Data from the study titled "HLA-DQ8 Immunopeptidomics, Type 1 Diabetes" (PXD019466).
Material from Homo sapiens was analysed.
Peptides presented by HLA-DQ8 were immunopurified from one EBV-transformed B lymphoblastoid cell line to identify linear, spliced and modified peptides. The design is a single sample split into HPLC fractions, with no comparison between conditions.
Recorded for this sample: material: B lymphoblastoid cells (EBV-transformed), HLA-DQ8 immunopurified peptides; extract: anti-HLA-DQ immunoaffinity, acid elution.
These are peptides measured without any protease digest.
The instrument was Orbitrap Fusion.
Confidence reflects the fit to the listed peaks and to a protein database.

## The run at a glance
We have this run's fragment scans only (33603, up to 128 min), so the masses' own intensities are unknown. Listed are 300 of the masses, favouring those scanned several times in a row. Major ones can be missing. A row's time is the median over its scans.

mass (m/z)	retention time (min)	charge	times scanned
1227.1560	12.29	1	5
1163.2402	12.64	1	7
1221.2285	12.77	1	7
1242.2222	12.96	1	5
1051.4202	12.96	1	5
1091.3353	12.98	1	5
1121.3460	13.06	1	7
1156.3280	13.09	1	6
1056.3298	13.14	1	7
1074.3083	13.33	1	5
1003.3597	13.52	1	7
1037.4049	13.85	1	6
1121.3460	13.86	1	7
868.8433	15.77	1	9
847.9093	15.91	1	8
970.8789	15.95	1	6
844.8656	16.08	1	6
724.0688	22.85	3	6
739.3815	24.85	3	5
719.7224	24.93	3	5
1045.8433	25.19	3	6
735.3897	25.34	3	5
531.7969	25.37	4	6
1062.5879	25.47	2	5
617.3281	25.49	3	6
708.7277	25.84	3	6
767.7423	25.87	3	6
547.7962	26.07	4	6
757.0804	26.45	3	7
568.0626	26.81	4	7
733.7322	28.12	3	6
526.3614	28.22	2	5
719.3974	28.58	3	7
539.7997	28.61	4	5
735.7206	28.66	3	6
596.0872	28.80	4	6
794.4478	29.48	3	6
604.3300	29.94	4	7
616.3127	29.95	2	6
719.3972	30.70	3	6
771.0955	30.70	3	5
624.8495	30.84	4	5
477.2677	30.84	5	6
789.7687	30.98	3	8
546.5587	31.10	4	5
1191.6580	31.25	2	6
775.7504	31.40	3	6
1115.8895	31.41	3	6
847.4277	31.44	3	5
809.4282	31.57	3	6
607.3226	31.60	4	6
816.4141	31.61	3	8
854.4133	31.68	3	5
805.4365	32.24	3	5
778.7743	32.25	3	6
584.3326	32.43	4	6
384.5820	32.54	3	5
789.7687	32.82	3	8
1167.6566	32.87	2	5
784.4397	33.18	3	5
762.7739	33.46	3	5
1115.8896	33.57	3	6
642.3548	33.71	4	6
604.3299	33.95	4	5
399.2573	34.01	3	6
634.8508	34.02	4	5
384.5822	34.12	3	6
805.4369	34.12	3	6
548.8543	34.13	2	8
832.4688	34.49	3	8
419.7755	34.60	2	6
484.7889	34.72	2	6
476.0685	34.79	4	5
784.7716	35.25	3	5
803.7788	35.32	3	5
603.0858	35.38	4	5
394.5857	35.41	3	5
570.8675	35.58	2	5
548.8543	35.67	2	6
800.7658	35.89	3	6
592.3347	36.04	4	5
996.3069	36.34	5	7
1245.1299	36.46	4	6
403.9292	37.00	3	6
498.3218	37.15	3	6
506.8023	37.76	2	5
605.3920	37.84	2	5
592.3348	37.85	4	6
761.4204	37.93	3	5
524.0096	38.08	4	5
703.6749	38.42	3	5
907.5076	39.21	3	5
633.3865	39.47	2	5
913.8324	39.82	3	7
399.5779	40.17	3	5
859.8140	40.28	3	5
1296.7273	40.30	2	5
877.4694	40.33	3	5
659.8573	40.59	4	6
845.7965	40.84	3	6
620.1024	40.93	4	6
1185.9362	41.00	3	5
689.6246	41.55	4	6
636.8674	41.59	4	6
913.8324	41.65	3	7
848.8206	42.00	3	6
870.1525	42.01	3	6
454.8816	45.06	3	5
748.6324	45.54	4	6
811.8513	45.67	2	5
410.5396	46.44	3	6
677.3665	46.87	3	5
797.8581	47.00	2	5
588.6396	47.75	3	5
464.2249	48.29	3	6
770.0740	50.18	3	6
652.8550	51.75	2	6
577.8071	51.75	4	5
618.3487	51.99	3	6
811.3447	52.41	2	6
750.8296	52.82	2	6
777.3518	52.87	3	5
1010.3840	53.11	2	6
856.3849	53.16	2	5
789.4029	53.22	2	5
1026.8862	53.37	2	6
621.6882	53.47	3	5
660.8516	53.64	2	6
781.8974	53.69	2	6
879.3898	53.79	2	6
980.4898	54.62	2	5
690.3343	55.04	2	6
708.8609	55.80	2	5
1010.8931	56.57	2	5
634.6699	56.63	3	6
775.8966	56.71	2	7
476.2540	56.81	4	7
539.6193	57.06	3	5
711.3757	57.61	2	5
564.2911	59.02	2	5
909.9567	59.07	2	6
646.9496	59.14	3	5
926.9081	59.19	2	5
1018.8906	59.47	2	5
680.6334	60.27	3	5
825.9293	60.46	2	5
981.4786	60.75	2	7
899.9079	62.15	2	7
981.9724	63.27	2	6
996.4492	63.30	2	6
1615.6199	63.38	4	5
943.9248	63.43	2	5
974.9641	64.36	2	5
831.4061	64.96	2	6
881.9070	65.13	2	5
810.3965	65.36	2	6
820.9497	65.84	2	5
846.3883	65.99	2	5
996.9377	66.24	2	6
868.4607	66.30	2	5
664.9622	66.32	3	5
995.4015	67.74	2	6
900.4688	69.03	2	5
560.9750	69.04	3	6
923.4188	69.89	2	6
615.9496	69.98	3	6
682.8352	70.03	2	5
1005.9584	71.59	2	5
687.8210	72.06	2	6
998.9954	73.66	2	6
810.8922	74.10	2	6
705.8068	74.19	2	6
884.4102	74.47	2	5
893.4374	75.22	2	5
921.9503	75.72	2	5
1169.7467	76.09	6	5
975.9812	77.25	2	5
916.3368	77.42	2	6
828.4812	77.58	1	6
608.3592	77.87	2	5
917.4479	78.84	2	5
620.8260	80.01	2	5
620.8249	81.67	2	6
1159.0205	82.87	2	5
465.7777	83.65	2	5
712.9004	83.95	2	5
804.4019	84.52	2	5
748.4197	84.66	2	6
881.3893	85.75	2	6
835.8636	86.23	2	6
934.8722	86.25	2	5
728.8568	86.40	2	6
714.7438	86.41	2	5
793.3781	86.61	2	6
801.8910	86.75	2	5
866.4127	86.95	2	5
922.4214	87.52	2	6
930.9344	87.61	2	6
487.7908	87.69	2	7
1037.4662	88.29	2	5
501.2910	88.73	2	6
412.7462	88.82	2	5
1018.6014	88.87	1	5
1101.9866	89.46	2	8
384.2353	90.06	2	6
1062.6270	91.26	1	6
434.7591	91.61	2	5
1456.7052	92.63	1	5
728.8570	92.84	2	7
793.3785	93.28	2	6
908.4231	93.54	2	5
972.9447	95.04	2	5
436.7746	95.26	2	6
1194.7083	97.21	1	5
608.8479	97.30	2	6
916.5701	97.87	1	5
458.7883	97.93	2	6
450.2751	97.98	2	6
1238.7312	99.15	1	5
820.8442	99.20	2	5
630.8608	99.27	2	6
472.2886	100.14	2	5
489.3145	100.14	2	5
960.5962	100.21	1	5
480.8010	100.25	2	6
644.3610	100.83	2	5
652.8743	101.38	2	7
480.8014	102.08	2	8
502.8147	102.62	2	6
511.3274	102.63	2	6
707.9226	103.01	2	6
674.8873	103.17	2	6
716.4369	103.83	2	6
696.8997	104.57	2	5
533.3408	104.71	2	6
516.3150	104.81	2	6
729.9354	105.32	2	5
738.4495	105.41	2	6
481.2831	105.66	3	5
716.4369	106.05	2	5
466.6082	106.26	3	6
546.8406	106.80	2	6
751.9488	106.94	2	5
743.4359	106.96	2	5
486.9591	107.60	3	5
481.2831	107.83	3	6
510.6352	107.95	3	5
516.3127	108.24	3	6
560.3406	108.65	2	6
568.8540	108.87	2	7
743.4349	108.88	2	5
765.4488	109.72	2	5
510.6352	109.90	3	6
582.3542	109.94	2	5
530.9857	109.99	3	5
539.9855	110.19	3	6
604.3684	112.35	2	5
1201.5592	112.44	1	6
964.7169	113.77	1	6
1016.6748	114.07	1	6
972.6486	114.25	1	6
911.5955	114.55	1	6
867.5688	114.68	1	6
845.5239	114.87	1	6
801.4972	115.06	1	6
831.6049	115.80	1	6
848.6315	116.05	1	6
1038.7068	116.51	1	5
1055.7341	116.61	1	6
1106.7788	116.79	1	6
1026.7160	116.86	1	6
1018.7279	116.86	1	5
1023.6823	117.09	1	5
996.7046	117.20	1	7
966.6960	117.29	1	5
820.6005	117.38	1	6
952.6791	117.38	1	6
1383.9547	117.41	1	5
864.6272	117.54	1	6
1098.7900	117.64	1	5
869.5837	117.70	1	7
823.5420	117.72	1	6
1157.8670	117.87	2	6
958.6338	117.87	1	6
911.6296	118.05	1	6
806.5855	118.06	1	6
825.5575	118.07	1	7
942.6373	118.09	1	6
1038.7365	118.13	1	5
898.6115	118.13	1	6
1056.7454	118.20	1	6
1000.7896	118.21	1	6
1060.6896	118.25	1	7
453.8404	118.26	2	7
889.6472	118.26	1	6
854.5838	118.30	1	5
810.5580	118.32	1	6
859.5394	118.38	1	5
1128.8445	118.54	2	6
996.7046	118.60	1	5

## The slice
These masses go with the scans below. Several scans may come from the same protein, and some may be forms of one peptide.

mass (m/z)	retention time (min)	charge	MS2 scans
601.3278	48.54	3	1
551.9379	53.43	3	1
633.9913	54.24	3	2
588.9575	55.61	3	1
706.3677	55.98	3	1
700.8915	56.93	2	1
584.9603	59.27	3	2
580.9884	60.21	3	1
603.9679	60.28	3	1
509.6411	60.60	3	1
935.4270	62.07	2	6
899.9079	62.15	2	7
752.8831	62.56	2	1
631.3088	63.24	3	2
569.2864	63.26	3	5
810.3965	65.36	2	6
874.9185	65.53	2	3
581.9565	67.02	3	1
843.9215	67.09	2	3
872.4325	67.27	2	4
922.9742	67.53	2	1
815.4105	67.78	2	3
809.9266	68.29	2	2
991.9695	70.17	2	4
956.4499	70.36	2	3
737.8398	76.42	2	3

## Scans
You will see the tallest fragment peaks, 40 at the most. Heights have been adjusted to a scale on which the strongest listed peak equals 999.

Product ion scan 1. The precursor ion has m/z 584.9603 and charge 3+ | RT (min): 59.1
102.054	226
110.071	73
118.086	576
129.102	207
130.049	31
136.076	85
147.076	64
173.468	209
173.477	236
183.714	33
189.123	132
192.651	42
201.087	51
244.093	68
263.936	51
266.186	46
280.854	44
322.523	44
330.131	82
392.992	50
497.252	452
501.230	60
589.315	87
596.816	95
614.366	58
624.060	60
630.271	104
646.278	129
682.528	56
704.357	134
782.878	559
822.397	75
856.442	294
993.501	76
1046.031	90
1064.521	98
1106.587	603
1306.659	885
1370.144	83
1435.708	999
Rank 1: NEKEEIIHIAEEEAV
Probability correct: 0.99
Close rivals: none
Protein: Next to BRCA1 gene 1 protein (NBR1, Q14596)
Labelled peaks: [(118.09, "y1"), (189.12, "y2"), (244.09, "b2"), (501.23, "b4"), (630.27, "b5"), (856.44, "b7"), (993.50, "b8"), (497.25, "b8^2"), (1106.59, "b9"), (589.32, "b10^2"), (1306.66, "b11"), (1435.71, "b12"), (782.88, "b13^2"), (201.09, "int. AE"), (330.13, "int. AEE"), (102.05, "immonium E"), (110.07, "immonium H")]

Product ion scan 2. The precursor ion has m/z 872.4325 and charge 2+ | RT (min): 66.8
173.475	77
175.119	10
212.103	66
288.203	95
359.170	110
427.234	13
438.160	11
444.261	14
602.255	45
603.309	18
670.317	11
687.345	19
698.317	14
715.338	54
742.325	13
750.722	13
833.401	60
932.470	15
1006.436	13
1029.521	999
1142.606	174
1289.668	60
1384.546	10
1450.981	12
Rank 1: GGEPNFLPVTEEADIR
Probability correct: 0.99
Close rivals: none
Protein: Integral membrane protein 2A (ITM2A, O43736)
Labelled peaks: [(175.12, "y1"), (288.20, "y2"), (603.31, "y5"), (833.40, "y7"), (932.47, "y8"), (1029.52, "y9"), (1142.61, "y10"), (1289.67, "y11"), (602.26, "b6"), (715.34, "b7"), (438.16, "b5-NH3"), (698.32, "b7-NH3"), (687.35, "a7"), (212.10, "int. PN"), (359.17, "int. PNF")]

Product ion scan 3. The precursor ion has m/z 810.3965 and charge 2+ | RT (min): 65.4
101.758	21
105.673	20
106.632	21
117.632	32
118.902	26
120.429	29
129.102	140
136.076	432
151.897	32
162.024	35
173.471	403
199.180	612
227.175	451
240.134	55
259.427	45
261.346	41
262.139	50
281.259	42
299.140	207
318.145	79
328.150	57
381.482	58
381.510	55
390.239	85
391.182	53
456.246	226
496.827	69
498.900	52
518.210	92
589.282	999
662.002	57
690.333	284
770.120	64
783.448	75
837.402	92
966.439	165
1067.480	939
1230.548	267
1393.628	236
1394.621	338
Rank 1: LLYYTEFTPTEKD
Probability correct: 0.99
Close rivals: none
Protein: Beta-2-microglobulin (B2M, P61769)
Labelled peaks: [(262.14, "y2"), (391.18, "y3"), (589.28, "y5"), (690.33, "y6"), (837.40, "y7"), (966.44, "y8"), (1067.48, "y9"), (1230.55, "y10"), (1393.63, "y11"), (227.18, "b2"), (390.24, "b3"), (199.18, "a2"), (328.15, "int. PTE"), (456.25, "int. PTEK"), (136.08, "immonium Y"), (1394.62, "y11 isotope")]

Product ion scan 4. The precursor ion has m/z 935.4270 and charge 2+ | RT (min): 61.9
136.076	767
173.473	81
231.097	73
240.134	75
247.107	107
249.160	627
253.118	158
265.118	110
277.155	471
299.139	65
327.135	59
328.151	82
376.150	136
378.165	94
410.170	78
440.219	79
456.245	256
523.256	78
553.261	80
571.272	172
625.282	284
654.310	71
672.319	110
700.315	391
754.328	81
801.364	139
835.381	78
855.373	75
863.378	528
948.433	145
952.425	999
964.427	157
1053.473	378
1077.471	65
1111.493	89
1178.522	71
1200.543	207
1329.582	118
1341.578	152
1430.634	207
Rank 1: LYYTEFTPTEKDEYA
Probability correct: 0.99
Close rivals: none
Protein: Beta-2-microglobulin (B2M, P61769)
Labelled peaks: [(253.12, "y2"), (625.28, "y5"), (754.33, "y6"), (855.37, "y7"), (952.43, "y8"), (1053.47, "y9"), (1200.54, "y10"), (1329.58, "y11"), (1430.63, "y12"), (277.16, "b2"), (440.22, "b3"), (523.26, "b4-H2O"), (249.16, "a2"), (231.10, "int. TE"), (247.11, "int. YT-H2O"), (265.12, "int. YT"), (299.14, "int. YY-CO"), (327.14, "int. YY"), (328.15, "int. PTE"), (378.17, "int. TEF"), (456.25, "int. PTEK"), (571.27, "int. PTEKD"), (700.32, "int. PTEKDE"), (136.08, "immonium Y")]

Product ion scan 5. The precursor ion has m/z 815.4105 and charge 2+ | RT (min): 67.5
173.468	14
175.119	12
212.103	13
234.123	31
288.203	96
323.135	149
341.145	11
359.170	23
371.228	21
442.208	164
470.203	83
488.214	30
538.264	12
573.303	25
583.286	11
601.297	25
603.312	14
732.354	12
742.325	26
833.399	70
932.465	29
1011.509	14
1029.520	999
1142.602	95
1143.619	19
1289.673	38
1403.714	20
Relative to scan 2, this peptide measures about 114.04 Da lighter. The peaks in common include scan 2's y1, y2, y5, y7, y8, y9, y10 and y11. Shifted by that mass: that scan's b6 to 488.21 (b4 here), b7 to 601.30 (b5 here).
Rank 1: EPNFLPVTEEADIR
Probability correct: 0.99
Close rivals: none
Protein: Integral membrane protein 2A (ITM2A, O43736)
Labelled peaks: [(175.12, "y1"), (288.20, "y2"), (603.31, "y5"), (732.35, "y6"), (833.40, "y7"), (932.47, "y8"), (1029.52, "y9"), (1142.60, "y10"), (1289.67, "y11"), (1403.71, "y12"), (341.15, "b3"), (488.21, "b4"), (601.30, "b5"), (1011.51, "y9-H2O"), (323.14, "b3-H2O"), (470.20, "b4-H2O"), (583.29, "b5-H2O"), (573.30, "a5"), (212.10, "int. PN"), (359.17, "int. PNF")]

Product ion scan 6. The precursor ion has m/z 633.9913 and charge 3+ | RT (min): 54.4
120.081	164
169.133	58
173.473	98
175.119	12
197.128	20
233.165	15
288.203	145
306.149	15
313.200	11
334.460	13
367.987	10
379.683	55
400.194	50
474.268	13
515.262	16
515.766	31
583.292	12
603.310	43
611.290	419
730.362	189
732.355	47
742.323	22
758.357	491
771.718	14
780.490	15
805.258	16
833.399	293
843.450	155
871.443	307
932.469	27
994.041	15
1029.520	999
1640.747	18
Against scan 2, the neutral mass is about 156.10 Da heavier. Shared peaks include that scan's y1, y2, y5, y7, y8 and y9. Moved by the same mass: that scan's b6 to 758.36 (b7 here), b7 to 871.44 (b8 here).
Rank 1: RGGEPNFLPVTEEADIR
Probability correct: 0.99
Close rivals: none
Protein: Integral membrane protein 2A (ITM2A, O43736)
Labelled peaks: [(175.12, "y1"), (288.20, "y2"), (474.27, "y4"), (603.31, "y5"), (732.36, "y6"), (833.40, "y7"), (932.47, "y8"), (1029.52, "y9"), (515.26, "y9^2"), (400.19, "b4"), (611.29, "b6"), (306.15, "b6^2"), (758.36, "b7"), (379.68, "b7^2"), (871.44, "b8"), (583.29, "a6"), (730.36, "a7"), (843.45, "a8"), (169.13, "int. PV-CO"), (197.13, "int. PV"), (120.08, "immonium F")]

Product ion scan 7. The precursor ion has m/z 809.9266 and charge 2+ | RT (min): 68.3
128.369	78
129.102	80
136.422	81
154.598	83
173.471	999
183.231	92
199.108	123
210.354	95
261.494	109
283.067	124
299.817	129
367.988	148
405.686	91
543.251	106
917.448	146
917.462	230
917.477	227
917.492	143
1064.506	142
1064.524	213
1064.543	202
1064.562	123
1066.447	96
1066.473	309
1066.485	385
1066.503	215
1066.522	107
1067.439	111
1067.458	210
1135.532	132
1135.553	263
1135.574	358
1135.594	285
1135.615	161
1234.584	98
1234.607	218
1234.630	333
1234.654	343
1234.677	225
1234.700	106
Rank 1: TPSVVAFTADGERLVG
Probability correct: 0.90
Close rivals: none
Protein: Stress-70 protein, mitochondrial (HSPA9, P38646)
Labelled peaks: [(917.46, "y9"), (1064.54, "y10"), (1135.57, "y11"), (1234.65, "y12"), (199.11, "b2")]

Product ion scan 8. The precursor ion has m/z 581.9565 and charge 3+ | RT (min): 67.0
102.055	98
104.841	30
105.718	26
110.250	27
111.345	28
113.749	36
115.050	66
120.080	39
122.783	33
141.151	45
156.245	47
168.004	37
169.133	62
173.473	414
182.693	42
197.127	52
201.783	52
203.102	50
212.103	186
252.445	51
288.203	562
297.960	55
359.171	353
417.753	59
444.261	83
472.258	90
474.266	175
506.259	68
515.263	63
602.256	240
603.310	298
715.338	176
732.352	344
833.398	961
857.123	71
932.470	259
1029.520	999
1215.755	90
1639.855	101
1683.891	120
The same neutral mass as scan 2, in a different charge state and at about the same time. Recurring here: scan 2's b6, b7, y2, y5, y7, y8 and y9.
Rank 1: GGEPNFLPVTEEADIR
Probability correct: 0.99
Close rivals: none
Protein: Integral membrane protein 2A (ITM2A, O43736)
Labelled peaks: [(288.20, "y2"), (474.27, "y4"), (603.31, "y5"), (732.35, "y6"), (833.40, "y7"), (932.47, "y8"), (1029.52, "y9"), (515.26, "y9^2"), (115.05, "b2"), (602.26, "b6"), (715.34, "b7"), (506.26, "y9-H2O^2"), (169.13, "int. PV-CO"), (197.13, "int. PV"), (212.10, "int. PN"), (359.17, "int. PNF"), (472.26, "int. PNFL"), (102.06, "immonium E"), (120.08, "immonium F")]

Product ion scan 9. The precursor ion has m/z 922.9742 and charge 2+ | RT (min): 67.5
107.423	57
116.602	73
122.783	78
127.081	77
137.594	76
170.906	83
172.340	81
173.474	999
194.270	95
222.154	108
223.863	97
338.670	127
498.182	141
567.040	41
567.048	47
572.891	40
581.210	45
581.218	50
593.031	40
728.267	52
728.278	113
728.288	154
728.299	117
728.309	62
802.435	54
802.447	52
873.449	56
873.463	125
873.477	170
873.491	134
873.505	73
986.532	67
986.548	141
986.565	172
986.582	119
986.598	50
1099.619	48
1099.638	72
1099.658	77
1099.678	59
Rank 1: (-17.03)-QQEETFLLAKEERQL
Probability correct: 0.90
Close rivals: none
Protein: Next to BRCA1 gene 1 protein (NBR1, Q14596)
Labelled peaks: [(802.45, "y6"), (873.48, "y7"), (986.57, "y8"), (1099.64, "y9"), (498.18, "b4"), (581.22, "b5-H2O"), (728.29, "b6-H2O")]

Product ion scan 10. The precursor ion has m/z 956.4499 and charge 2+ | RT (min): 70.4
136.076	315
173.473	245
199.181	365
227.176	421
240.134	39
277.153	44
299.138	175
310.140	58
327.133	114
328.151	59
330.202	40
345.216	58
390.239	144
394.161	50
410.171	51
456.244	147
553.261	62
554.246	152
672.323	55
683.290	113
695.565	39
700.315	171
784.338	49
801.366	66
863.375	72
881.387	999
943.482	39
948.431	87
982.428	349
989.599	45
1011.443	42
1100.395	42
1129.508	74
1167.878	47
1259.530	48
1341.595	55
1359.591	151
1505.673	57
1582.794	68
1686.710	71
Compared with scan 3, the neutral mass is about 292.11 Da heavier. The peaks in common include scan 3's b2 and b3. Moved by the same mass: scan 3's y2 to 554.25 (y4 here), y3 to 683.29 (y5 here), y5 to 881.39 (y7 here), y6 to 982.43 (y8 here), y7 to 1129.51 (y9 here).
Rank 1: LLYYTEFTPTEKDEY
Probability correct: 0.99
Close rivals: none
Protein: Beta-2-microglobulin (B2M, P61769)
Labelled peaks: [(554.25, "y4"), (683.29, "y5"), (784.34, "y6"), (881.39, "y7"), (982.43, "y8"), (1129.51, "y9"), (1359.59, "y11"), (227.18, "b2"), (390.24, "b3"), (863.38, "y7-H2O"), (1341.60, "y11-H2O"), (199.18, "a2"), (277.15, "int. LY"), (299.14, "int. YY-CO"), (310.14, "int. PTE-H2O"), (327.13, "int. YY"), (328.15, "int. PTE"), (394.16, "int. YTE"), (456.24, "int. PTEK"), (700.32, "int. PTEKDE"), (136.08, "immonium Y")]

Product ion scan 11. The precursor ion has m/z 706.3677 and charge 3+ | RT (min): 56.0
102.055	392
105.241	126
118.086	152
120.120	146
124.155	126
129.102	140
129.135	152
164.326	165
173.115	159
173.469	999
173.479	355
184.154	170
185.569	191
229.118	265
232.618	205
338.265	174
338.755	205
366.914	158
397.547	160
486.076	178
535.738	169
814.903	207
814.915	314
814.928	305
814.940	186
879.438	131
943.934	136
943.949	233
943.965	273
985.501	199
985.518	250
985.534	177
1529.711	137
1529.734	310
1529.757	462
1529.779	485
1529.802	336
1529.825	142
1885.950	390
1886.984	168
Rank 1: KPTLTEESVKESAEVEEIV
Probability correct: 0.90
Close rivals: none
Protein: Cadherin-2 (CDH2, P19022)
Labelled peaks: [(118.09, "y1"), (985.52, "b9"), (1529.78, "b14"), (814.93, "b15^2"), (879.44, "b16^2"), (943.97, "b17^2"), (102.06, "immonium E")]

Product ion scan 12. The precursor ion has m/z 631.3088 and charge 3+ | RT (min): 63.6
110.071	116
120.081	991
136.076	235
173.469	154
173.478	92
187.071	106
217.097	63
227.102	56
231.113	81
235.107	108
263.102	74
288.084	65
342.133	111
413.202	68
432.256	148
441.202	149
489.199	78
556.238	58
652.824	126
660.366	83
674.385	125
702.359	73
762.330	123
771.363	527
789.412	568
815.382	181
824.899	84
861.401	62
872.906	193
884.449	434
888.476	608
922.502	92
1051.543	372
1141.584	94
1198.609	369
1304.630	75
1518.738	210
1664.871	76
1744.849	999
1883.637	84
Rank 1: FPEDVYSAVLSKDVHEG
Probability correct: 0.99
Close rivals: none
Protein: Cadherin-2 (CDH2, P19022)
Labelled peaks: [(441.20, "y4"), (556.24, "y5"), (771.36, "y7"), (884.45, "y8"), (1141.58, "y11"), (1304.63, "y12"), (652.82, "y12^2"), (702.36, "y13^2"), (1518.74, "y14"), (1744.85, "y16"), (872.91, "y16^2"), (489.20, "b4"), (187.07, "y2-H2O"), (815.38, "y15-H2O^2"), (227.10, "int. PE"), (110.07, "immonium H"), (120.08, "immonium F"), (136.08, "immonium Y")]

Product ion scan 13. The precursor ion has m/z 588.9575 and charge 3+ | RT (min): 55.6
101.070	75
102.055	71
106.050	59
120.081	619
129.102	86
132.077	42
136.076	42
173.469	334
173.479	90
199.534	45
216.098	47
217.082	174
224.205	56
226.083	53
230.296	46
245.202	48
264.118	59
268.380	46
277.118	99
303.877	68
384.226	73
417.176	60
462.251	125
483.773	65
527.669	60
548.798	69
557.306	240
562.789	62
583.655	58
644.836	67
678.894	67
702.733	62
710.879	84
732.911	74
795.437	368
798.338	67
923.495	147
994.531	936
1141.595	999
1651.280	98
Rank 1: KTHLSEVQAFFENQS
Probability correct: 0.90
Close rivals: none
Protein: Leucyl-cystinyl aminopeptidase (LNPEP, Q9UIQ6)
Labelled peaks: [(106.05, "y1"), (795.44, "b7"), (923.50, "b8"), (462.25, "b8^2"), (994.53, "b9"), (1141.60, "b10"), (644.84, "b11^2"), (216.10, "y2-H2O"), (217.08, "y2-NH3"), (562.79, "b10-NH3^2"), (277.12, "int. FE"), (101.07, "immonium Q"), (102.06, "immonium E"), (120.08, "immonium F")]

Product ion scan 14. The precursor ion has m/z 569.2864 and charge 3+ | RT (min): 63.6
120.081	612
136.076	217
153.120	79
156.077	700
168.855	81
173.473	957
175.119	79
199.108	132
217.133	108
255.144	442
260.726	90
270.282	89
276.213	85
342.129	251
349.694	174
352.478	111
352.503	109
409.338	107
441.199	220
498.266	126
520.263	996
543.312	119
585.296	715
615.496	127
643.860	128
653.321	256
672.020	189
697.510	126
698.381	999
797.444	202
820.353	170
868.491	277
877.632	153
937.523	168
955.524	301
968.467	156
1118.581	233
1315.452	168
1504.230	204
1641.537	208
Against scan 12, this peptide measures about 186.07 Da lighter. Moved by the same mass: scan 12's y7 to 585.30 (y5 here), y8 to 698.38 (y6 here), y11 to 955.52 (y9 here), y12 to 1118.58 (y10 here).
Rank 1: FPEDVYSAVLSKDVH
Probability correct: 0.99
Close rivals: none
Protein: Cadherin-2 (CDH2, P19022)
Labelled peaks: [(156.08, "y1"), (255.14, "y2"), (498.27, "y4"), (585.30, "y5"), (698.38, "y6"), (349.69, "y6^2"), (797.44, "y7"), (868.49, "y8"), (955.52, "y9"), (1118.58, "y10"), (520.26, "y14^3"), (820.35, "b7-H2O"), (217.13, "a2"), (342.13, "int. PED"), (441.20, "int. PEDV"), (120.08, "immonium F"), (136.08, "immonium Y")]

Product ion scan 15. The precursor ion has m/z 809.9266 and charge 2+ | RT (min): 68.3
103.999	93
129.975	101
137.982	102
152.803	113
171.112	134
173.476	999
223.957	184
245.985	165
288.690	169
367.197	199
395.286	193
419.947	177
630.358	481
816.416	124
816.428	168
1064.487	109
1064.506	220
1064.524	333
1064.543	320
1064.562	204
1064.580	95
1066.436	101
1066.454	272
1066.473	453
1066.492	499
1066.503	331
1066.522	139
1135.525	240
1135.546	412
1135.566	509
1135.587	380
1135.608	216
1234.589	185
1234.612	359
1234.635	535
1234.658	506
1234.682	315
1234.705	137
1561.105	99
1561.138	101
Same precursor as scan 7 and at about the same time. Shared peaks include that scan's y10, y11 and y12.
Rank 1: TPSVVAFTADGERLVG
Probability correct: 0.90
Close rivals: none
Protein: Stress-70 protein, mitochondrial (HSPA9, P38646)
Labelled peaks: [(630.36, "y6"), (816.42, "y8"), (1064.52, "y10"), (1135.57, "y11"), (1234.64, "y12"), (367.20, "b4-H2O"), (171.11, "a2")]

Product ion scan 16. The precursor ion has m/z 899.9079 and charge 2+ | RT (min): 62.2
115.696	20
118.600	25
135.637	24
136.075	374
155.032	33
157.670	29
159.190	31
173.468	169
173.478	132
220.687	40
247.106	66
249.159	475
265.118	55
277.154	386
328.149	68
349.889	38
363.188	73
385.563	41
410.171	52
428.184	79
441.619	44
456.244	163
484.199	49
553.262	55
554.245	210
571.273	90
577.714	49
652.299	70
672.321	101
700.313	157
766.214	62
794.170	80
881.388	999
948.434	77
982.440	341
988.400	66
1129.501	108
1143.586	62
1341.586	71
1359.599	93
Against scan 4, this peptide measures about 71.04 Da lighter. Recurring here: that scan's b2. Shifted by that mass: scan 4's y5 to 554.25 (y4 here), y8 to 881.39 (y7 here), y9 to 982.44 (y8 here), y10 to 1129.50 (y9 here), y12 to 1359.60 (y11 here).
Rank 1: LYYTEFTPTEKDEY
Probability correct: 0.90
Close rivals: none
Protein: Beta-2-microglobulin (B2M, P61769)
Labelled peaks: [(554.25, "y4"), (881.39, "y7"), (982.44, "y8"), (1129.50, "y9"), (1359.60, "y11"), (277.15, "b2"), (1341.59, "y11-H2O"), (652.30, "b5-H2O"), (249.16, "a2"), (247.11, "int. YT-H2O"), (265.12, "int. YT"), (328.15, "int. PTE"), (410.17, "int. YYT-H2O"), (428.18, "int. YYT"), (456.24, "int. PTEK"), (571.27, "int. PTEKD"), (700.31, "int. PTEKDE"), (136.08, "immonium Y")]

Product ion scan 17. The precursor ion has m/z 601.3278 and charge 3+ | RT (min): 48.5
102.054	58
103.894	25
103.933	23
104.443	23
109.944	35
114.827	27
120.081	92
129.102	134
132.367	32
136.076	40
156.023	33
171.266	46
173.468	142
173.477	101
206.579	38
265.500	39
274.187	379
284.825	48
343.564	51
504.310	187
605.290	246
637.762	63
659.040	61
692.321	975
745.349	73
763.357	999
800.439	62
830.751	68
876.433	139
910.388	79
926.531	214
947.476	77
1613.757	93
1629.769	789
Rank 1: EKNKILEALASSEDVR
Probability correct: 0.90
Close rivals: none
Protein: Leucyl-cystinyl aminopeptidase (LNPEP, Q9UIQ6)
Labelled peaks: [(274.19, "y2"), (605.29, "y5"), (692.32, "y6"), (763.36, "y7"), (876.43, "y8"), (947.48, "y9"), (926.53, "b8"), (745.35, "y7-H2O"), (102.05, "a1")]

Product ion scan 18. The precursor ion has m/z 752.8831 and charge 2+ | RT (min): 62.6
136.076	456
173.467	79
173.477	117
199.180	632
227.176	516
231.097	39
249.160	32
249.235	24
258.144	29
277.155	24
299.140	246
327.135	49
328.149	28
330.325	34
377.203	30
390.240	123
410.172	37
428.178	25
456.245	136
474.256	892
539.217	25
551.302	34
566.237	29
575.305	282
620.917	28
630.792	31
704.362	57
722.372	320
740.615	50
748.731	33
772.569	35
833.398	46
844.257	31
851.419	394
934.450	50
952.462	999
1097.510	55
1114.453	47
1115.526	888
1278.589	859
Compared with scan 3, the neutral mass is about 115.03 Da lighter. The peaks in common include scan 3's b2 and b3. Shifted by that mass: that scan's y5 to 474.26 (y4 here), y6 to 575.31 (y5 here), y7 to 722.37 (y6 here), y8 to 851.42 (y7 here), y9 to 952.46 (y8 here).
Rank 1: LLYYTEFTPTEK
Probability correct: 0.99
Close rivals: none
Protein: Beta-2-microglobulin (B2M, P61769)
Labelled peaks: [(377.20, "y3"), (474.26, "y4"), (575.31, "y5"), (722.37, "y6"), (851.42, "y7"), (952.46, "y8"), (1115.53, "y9"), (1278.59, "y10"), (227.18, "b2"), (390.24, "b3"), (258.14, "y2-H2O"), (456.25, "y4-H2O"), (704.36, "y6-H2O"), (833.40, "y7-H2O"), (934.45, "y8-H2O"), (1097.51, "y9-H2O"), (630.79, "y10-H2O^2"), (199.18, "a2"), (231.10, "int. TE"), (249.16, "int. LY-CO"), (277.16, "int. LY"), (299.14, "int. YY-CO"), (327.14, "int. YY"), (328.15, "int. PTE"), (136.08, "immonium Y")]

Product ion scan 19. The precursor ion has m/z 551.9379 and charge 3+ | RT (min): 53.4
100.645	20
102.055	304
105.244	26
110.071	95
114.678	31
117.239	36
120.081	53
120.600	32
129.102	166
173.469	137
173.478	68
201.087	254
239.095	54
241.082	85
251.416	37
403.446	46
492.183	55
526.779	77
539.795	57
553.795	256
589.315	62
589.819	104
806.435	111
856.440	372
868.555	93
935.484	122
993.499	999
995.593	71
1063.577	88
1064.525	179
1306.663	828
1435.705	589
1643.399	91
Compared with scan 1, the neutral mass is about 99.07 Da lighter. Recurring here: that scan's b7, b8, b10^2, b11 and b12.
Rank 1: NEKEEIIHIAEEEA
Probability correct: 0.90
Close rivals: none
Protein: Next to BRCA1 gene 1 protein (NBR1, Q14596)
Labelled peaks: [(856.44, "b7"), (993.50, "b8"), (553.80, "b9^2"), (589.32, "b10^2"), (1306.66, "b11"), (1435.71, "b12"), (201.09, "y2-H2O"), (102.06, "immonium E"), (110.07, "immonium H")]

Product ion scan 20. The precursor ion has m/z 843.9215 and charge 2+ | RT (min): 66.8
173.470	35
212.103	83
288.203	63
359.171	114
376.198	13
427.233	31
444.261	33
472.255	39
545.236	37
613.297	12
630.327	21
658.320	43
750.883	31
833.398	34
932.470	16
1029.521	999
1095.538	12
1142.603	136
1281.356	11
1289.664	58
Against scan 8, the neutral mass is about 57.02 Da lighter. Shared peaks include scan 8's y2, y7, y8 and y9. Shifted by that mass: that scan's b6 to 545.24 (b5 here), b7 to 658.32 (b6 here).
Rank 1: GEPNFLPVTEEADIR
Probability correct: 0.99
Close rivals: none
Protein: Integral membrane protein 2A (ITM2A, O43736)
Labelled peaks: [(288.20, "y2"), (833.40, "y7"), (932.47, "y8"), (1029.52, "y9"), (1142.60, "y10"), (1289.66, "y11"), (750.88, "y13^2"), (545.24, "b5"), (658.32, "b6"), (630.33, "a6"), (212.10, "int. PN"), (359.17, "int. PNF"), (472.26, "int. PNFL")]

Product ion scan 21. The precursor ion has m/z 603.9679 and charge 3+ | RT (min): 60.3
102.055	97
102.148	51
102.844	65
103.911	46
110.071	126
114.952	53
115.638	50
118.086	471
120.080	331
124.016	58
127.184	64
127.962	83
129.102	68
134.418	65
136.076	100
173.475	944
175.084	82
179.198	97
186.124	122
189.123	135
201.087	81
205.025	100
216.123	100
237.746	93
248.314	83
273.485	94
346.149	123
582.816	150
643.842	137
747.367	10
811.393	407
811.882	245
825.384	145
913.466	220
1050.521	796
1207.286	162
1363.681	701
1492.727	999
Against scan 1, this peptide measures about 57.02 Da heavier. Shared peaks include that scan's y1 and y2. Moved by the same mass, divided by the ion's charge: that scan's b7 to 913.47 (b8 here), b8 to 1050.52 (b9 here), b11 to 1363.68 (b12 here), b12 to 1492.73 (b13 here), b13^2 to 811.39 (b14^2 here).
Rank 1: GNEKEEIIHIAEEEAV
Probability correct: 0.90
Close rivals: none
Protein: Next to BRCA1 gene 1 protein (NBR1, Q14596)
Labelled peaks: [(118.09, "y1"), (189.12, "y2"), (913.47, "b8"), (1050.52, "b9"), (1363.68, "b12"), (1492.73, "b13"), (811.39, "b14^2"), (201.09, "int. AE"), (102.06, "immonium E"), (110.07, "immonium H")]

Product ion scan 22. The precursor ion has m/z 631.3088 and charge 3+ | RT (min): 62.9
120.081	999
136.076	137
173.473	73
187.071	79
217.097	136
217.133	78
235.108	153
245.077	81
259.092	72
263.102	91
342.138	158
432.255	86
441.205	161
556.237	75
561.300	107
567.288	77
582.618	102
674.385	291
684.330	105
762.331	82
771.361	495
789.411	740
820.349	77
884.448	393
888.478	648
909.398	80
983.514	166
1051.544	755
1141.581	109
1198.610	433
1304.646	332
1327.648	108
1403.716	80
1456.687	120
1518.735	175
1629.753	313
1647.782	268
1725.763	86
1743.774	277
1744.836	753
The same precursor as scan 12. The peaks in common include that scan's y4, y5, y7, y8, y11, y12, y14 and y16.
Rank 1: FPEDVYSAVLSKDVHEG
Probability correct: 0.99
Close rivals: none
Protein: Cadherin-2 (CDH2, P19022)
Labelled peaks: [(342.14, "y3"), (441.21, "y4"), (556.24, "y5"), (684.33, "y6"), (771.36, "y7"), (884.45, "y8"), (983.51, "y9"), (1141.58, "y11"), (1304.65, "y12"), (1403.72, "y13"), (1518.74, "y14"), (1647.78, "y15"), (1744.84, "y16"), (909.40, "b8"), (187.07, "y2-H2O"), (820.35, "b7-H2O"), (217.13, "a2"), (245.08, "int. ED"), (120.08, "immonium F"), (136.08, "immonium Y")]

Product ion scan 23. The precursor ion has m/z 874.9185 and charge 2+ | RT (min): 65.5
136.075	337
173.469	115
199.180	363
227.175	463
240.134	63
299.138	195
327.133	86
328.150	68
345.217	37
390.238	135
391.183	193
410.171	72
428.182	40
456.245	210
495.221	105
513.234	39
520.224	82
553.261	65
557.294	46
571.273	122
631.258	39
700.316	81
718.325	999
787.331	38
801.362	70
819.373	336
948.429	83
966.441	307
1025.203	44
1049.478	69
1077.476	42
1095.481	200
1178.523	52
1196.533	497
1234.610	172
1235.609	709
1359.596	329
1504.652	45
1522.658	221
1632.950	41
Relative to scan 3, the neutral mass is about 129.04 Da heavier. Shared peaks include scan 3's b2 and b3. Moved by the same mass: that scan's y2 to 391.18 (y3 here), y3 to 520.22 (y4 here), y5 to 718.33 (y6 here), y6 to 819.37 (y7 here), y7 to 966.44 (y8 here).
Rank 1: LLYYTEFTPTEKDE
Probability correct: 0.99
Close rivals: none
Protein: Beta-2-microglobulin (B2M, P61769)
Labelled peaks: [(391.18, "y3"), (520.22, "y4"), (718.33, "y6"), (819.37, "y7"), (966.44, "y8"), (1095.48, "y9"), (1196.53, "y10"), (1359.60, "y11"), (1522.66, "y12"), (227.18, "b2"), (390.24, "b3"), (700.32, "y6-H2O"), (801.36, "y7-H2O"), (948.43, "y8-H2O"), (1077.48, "y9-H2O"), (1178.52, "y10-H2O"), (1504.65, "y12-H2O"), (199.18, "a2"), (299.14, "int. YY-CO"), (327.13, "int. YY"), (328.15, "int. PTE"), (410.17, "int. YYT-H2O"), (428.18, "int. YYT"), (456.25, "int. PTEK"), (571.27, "int. PTEKD"), (136.08, "immonium Y")]

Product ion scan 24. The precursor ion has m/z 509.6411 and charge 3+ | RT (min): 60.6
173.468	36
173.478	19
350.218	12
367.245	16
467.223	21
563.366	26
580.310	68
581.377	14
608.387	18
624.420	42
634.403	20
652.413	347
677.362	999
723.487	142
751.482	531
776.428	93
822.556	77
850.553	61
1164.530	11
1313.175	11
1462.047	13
Rank 1: IRLPTAVVPLRYE
Probability correct: 0.98
Close rivals: none
Protein: Leucyl-cystinyl aminopeptidase (LNPEP, Q9UIQ6)
Labelled peaks: [(467.22, "y3"), (580.31, "y4"), (677.36, "y5"), (776.43, "y6"), (581.38, "b5"), (652.41, "b6"), (751.48, "b7"), (850.55, "b8"), (563.37, "b5-H2O"), (634.40, "b6-H2O"), (624.42, "a6"), (723.49, "a7"), (822.56, "a8"), (367.25, "int. RLP")]

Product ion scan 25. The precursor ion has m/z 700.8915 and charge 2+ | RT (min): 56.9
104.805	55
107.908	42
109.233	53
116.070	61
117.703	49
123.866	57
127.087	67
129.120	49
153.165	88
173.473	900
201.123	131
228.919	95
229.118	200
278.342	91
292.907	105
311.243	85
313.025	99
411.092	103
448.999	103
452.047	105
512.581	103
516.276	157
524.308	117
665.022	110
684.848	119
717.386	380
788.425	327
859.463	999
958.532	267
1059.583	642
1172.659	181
Rank 1: DIITVAAGLDREK
Probability correct: 0.99
Close rivals: none
Protein: Cadherin-2 (CDH2, P19022)
Labelled peaks: [(717.39, "y6"), (788.43, "y7"), (859.46, "y8"), (958.53, "y9"), (1059.58, "y10"), (1172.66, "y11"), (229.12, "b2"), (524.31, "b5-H2O"), (201.12, "a2")]

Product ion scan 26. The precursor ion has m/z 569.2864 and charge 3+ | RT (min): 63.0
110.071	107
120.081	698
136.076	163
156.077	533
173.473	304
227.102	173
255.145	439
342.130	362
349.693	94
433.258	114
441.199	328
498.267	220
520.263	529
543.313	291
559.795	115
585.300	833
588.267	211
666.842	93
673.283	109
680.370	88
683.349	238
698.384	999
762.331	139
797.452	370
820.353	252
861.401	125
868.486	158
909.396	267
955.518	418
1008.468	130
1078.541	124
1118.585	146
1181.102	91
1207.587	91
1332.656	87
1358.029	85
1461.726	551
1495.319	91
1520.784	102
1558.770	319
The same precursor as scan 14. Recurring here: scan 14's y5, y6, y6^2, y7, y8, y9, y10 and y14^3.
Rank 1: FPEDVYSAVLSKDVH
Probability correct: 0.99
Close rivals: none
Protein: Cadherin-2 (CDH2, P19022)
Labelled peaks: [(156.08, "y1"), (255.15, "y2"), (498.27, "y4"), (585.30, "y5"), (698.38, "y6"), (349.69, "y6^2"), (797.45, "y7"), (868.49, "y8"), (955.52, "y9"), (1118.59, "y10"), (559.80, "y10^2"), (666.84, "y12^2"), (1461.73, "y13"), (1558.77, "y14"), (520.26, "y14^3"), (588.27, "b5"), (909.40, "b8"), (1008.47, "b9"), (680.37, "y6-H2O"), (820.35, "b7-H2O"), (227.10, "int. PE"), (342.13, "int. PED"), (441.20, "int. PEDV"), (110.07, "immonium H"), (120.08, "immonium F"), (136.08, "immonium Y")]

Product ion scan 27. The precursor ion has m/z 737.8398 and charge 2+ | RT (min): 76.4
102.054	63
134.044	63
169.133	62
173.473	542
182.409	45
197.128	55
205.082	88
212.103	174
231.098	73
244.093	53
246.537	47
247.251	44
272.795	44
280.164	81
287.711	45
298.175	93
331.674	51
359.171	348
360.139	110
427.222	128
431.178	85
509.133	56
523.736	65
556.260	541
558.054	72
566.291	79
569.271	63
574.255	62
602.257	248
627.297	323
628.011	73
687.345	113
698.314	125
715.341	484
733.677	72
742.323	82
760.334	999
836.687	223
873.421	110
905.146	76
Relative to scan 8, this peptide measures about 269.18 Da lighter. The peaks in common include scan 8's b6 and b7. Moved by the same mass: scan 8's y4 to 205.08 (y2 here), y9 to 760.33 (y7 here).
Rank 1: GGEPNFLPVTEEAD
Probability correct: 0.90
Close rivals: none
Protein: Integral membrane protein 2A (ITM2A, O43736)
Labelled peaks: [(134.04, "y1"), (205.08, "y2"), (760.33, "y7"), (873.42, "y8"), (244.09, "b3"), (602.26, "b6"), (715.34, "b7"), (742.32, "y7-H2O"), (698.31, "b7-NH3"), (687.35, "a7"), (280.16, "int. PVT-H2O"), (298.18, "int. PVT"), (359.17, "int. PNF"), (360.14, "int. TEE"), (427.22, "int. PVTE"), (431.18, "int. TEEA"), (556.26, "int. PVTEE"), (627.30, "int. PVTEEA"), (102.05, "immonium E")]

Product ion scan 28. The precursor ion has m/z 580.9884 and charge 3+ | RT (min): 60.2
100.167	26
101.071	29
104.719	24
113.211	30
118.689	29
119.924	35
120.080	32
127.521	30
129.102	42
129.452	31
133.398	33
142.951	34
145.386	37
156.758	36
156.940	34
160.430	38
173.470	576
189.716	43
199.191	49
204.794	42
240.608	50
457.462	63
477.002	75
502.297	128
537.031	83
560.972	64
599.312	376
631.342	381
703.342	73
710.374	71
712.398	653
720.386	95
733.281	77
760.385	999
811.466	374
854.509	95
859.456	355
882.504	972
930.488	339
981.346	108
Rank 1: VVREDLVAVEEIRDV
Probability correct: 0.99
Close rivals: none
Protein: Integral membrane protein 2A (ITM2A, O43736)
Labelled peaks: [(502.30, "y4"), (631.34, "y5"), (760.39, "y6"), (859.46, "y7"), (930.49, "y8"), (599.31, "b5"), (712.40, "b6"), (811.47, "b7"), (882.50, "b8"), (854.51, "a8")]

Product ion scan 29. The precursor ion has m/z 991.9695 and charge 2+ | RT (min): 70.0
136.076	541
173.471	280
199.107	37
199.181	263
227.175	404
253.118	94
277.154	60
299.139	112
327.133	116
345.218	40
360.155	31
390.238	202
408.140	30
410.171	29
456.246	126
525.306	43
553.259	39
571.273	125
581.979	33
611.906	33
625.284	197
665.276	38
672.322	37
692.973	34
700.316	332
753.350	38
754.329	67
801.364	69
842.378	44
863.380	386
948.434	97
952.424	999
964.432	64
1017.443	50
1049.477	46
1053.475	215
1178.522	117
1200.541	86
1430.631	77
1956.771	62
Against scan 10, this peptide measures about 71.04 Da heavier. Shared peaks include scan 10's b2 and b3. Moved by the same mass: scan 10's y4 to 625.28 (y5 here), y5 to 754.33 (y6 here), y7 to 952.42 (y8 here), y8 to 1053.48 (y9 here), y9 to 1200.54 (y10 here).
Rank 1: LLYYTEFTPTEKDEYA
Probability correct: 0.99
Close rivals: none
Protein: Beta-2-microglobulin (B2M, P61769)
Labelled peaks: [(253.12, "y2"), (625.28, "y5"), (754.33, "y6"), (952.42, "y8"), (1053.48, "y9"), (1200.54, "y10"), (1430.63, "y12"), (227.18, "b2"), (390.24, "b3"), (199.18, "a2"), (199.11, "int. TP"), (277.15, "int. LY"), (299.14, "int. YY-CO"), (327.13, "int. YY"), (408.14, "int. DEY"), (456.25, "int. PTEK"), (571.27, "int. PTEKD"), (700.32, "int. PTEKDE"), (136.08, "immonium Y")]

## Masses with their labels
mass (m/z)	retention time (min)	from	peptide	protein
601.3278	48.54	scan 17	EKNKILEALASSEDVR	LNPEP
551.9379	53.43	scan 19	NEKEEIIHIAEEEA	NBR1
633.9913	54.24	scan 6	RGGEPNFLPVTEEADIR	ITM2A
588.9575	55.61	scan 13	KTHLSEVQAFFENQS	LNPEP
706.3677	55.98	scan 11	KPTLTEESVKESAEVEEIV	CDH2
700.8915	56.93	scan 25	DIITVAAGLDREK	CDH2
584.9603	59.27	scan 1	NEKEEIIHIAEEEAV	NBR1
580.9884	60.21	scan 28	VVREDLVAVEEIRDV	ITM2A
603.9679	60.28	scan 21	GNEKEEIIHIAEEEAV	NBR1
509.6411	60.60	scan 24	IRLPTAVVPLRYE	LNPEP
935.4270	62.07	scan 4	LYYTEFTPTEKDEYA	B2M
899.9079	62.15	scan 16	LYYTEFTPTEKDEY	B2M
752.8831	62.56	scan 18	LLYYTEFTPTEK	B2M
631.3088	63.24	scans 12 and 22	FPEDVYSAVLSKDVHEG	CDH2
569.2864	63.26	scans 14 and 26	FPEDVYSAVLSKDVH	CDH2
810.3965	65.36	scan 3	LLYYTEFTPTEKD	B2M
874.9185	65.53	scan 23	LLYYTEFTPTEKDE	B2M
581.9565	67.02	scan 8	GGEPNFLPVTEEADIR	ITM2A
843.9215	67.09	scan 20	GEPNFLPVTEEADIR	ITM2A
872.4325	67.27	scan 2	GGEPNFLPVTEEADIR	ITM2A
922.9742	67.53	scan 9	(-17.03)-QQEETFLLAKEERQL	NBR1
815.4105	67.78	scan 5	EPNFLPVTEEADIR	ITM2A
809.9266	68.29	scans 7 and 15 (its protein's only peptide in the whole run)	TPSVVAFTADGERLVG	HSPA9 (rests on one peptide)
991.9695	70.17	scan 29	LLYYTEFTPTEKDEYA	B2M
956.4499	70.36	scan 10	LLYYTEFTPTEKDEY	B2M
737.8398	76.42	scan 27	GGEPNFLPVTEEAD	ITM2A

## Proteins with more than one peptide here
- Scans 1, 9, 19 and 21: 4 peptides of Next to BRCA1 gene 1 protein (NBR1, Q14596). These scans cover residues 506-520 and 686-701 of its 966 residues.
- Scans 2, 5, 6, 8, 20, 27 and 28: 6 peptides of Integral membrane protein 2A (ITM2A, O43736). These scans cover residues 102-118 and 194-208 of its 263 residues.
- Scans 3, 4, 10, 16, 18, 23 and 29: 7 peptides of Beta-2-microglobulin (B2M, P61769). These scans cover residues 84-99 of its 119 residues.
- Scans 11, 12, 14, 22, 25 and 26: 4 peptides of Cadherin-2 (CDH2, P19022). These scans cover residues 36-52, 124-142 and 329-341 of its 906 residues.
- Scans 13, 17 and 24: 3 peptides of Leucyl-cystinyl aminopeptidase (LNPEP, Q9UIQ6). These scans cover residues 166-178, 889-904 and 977-991 of its 1025 residues.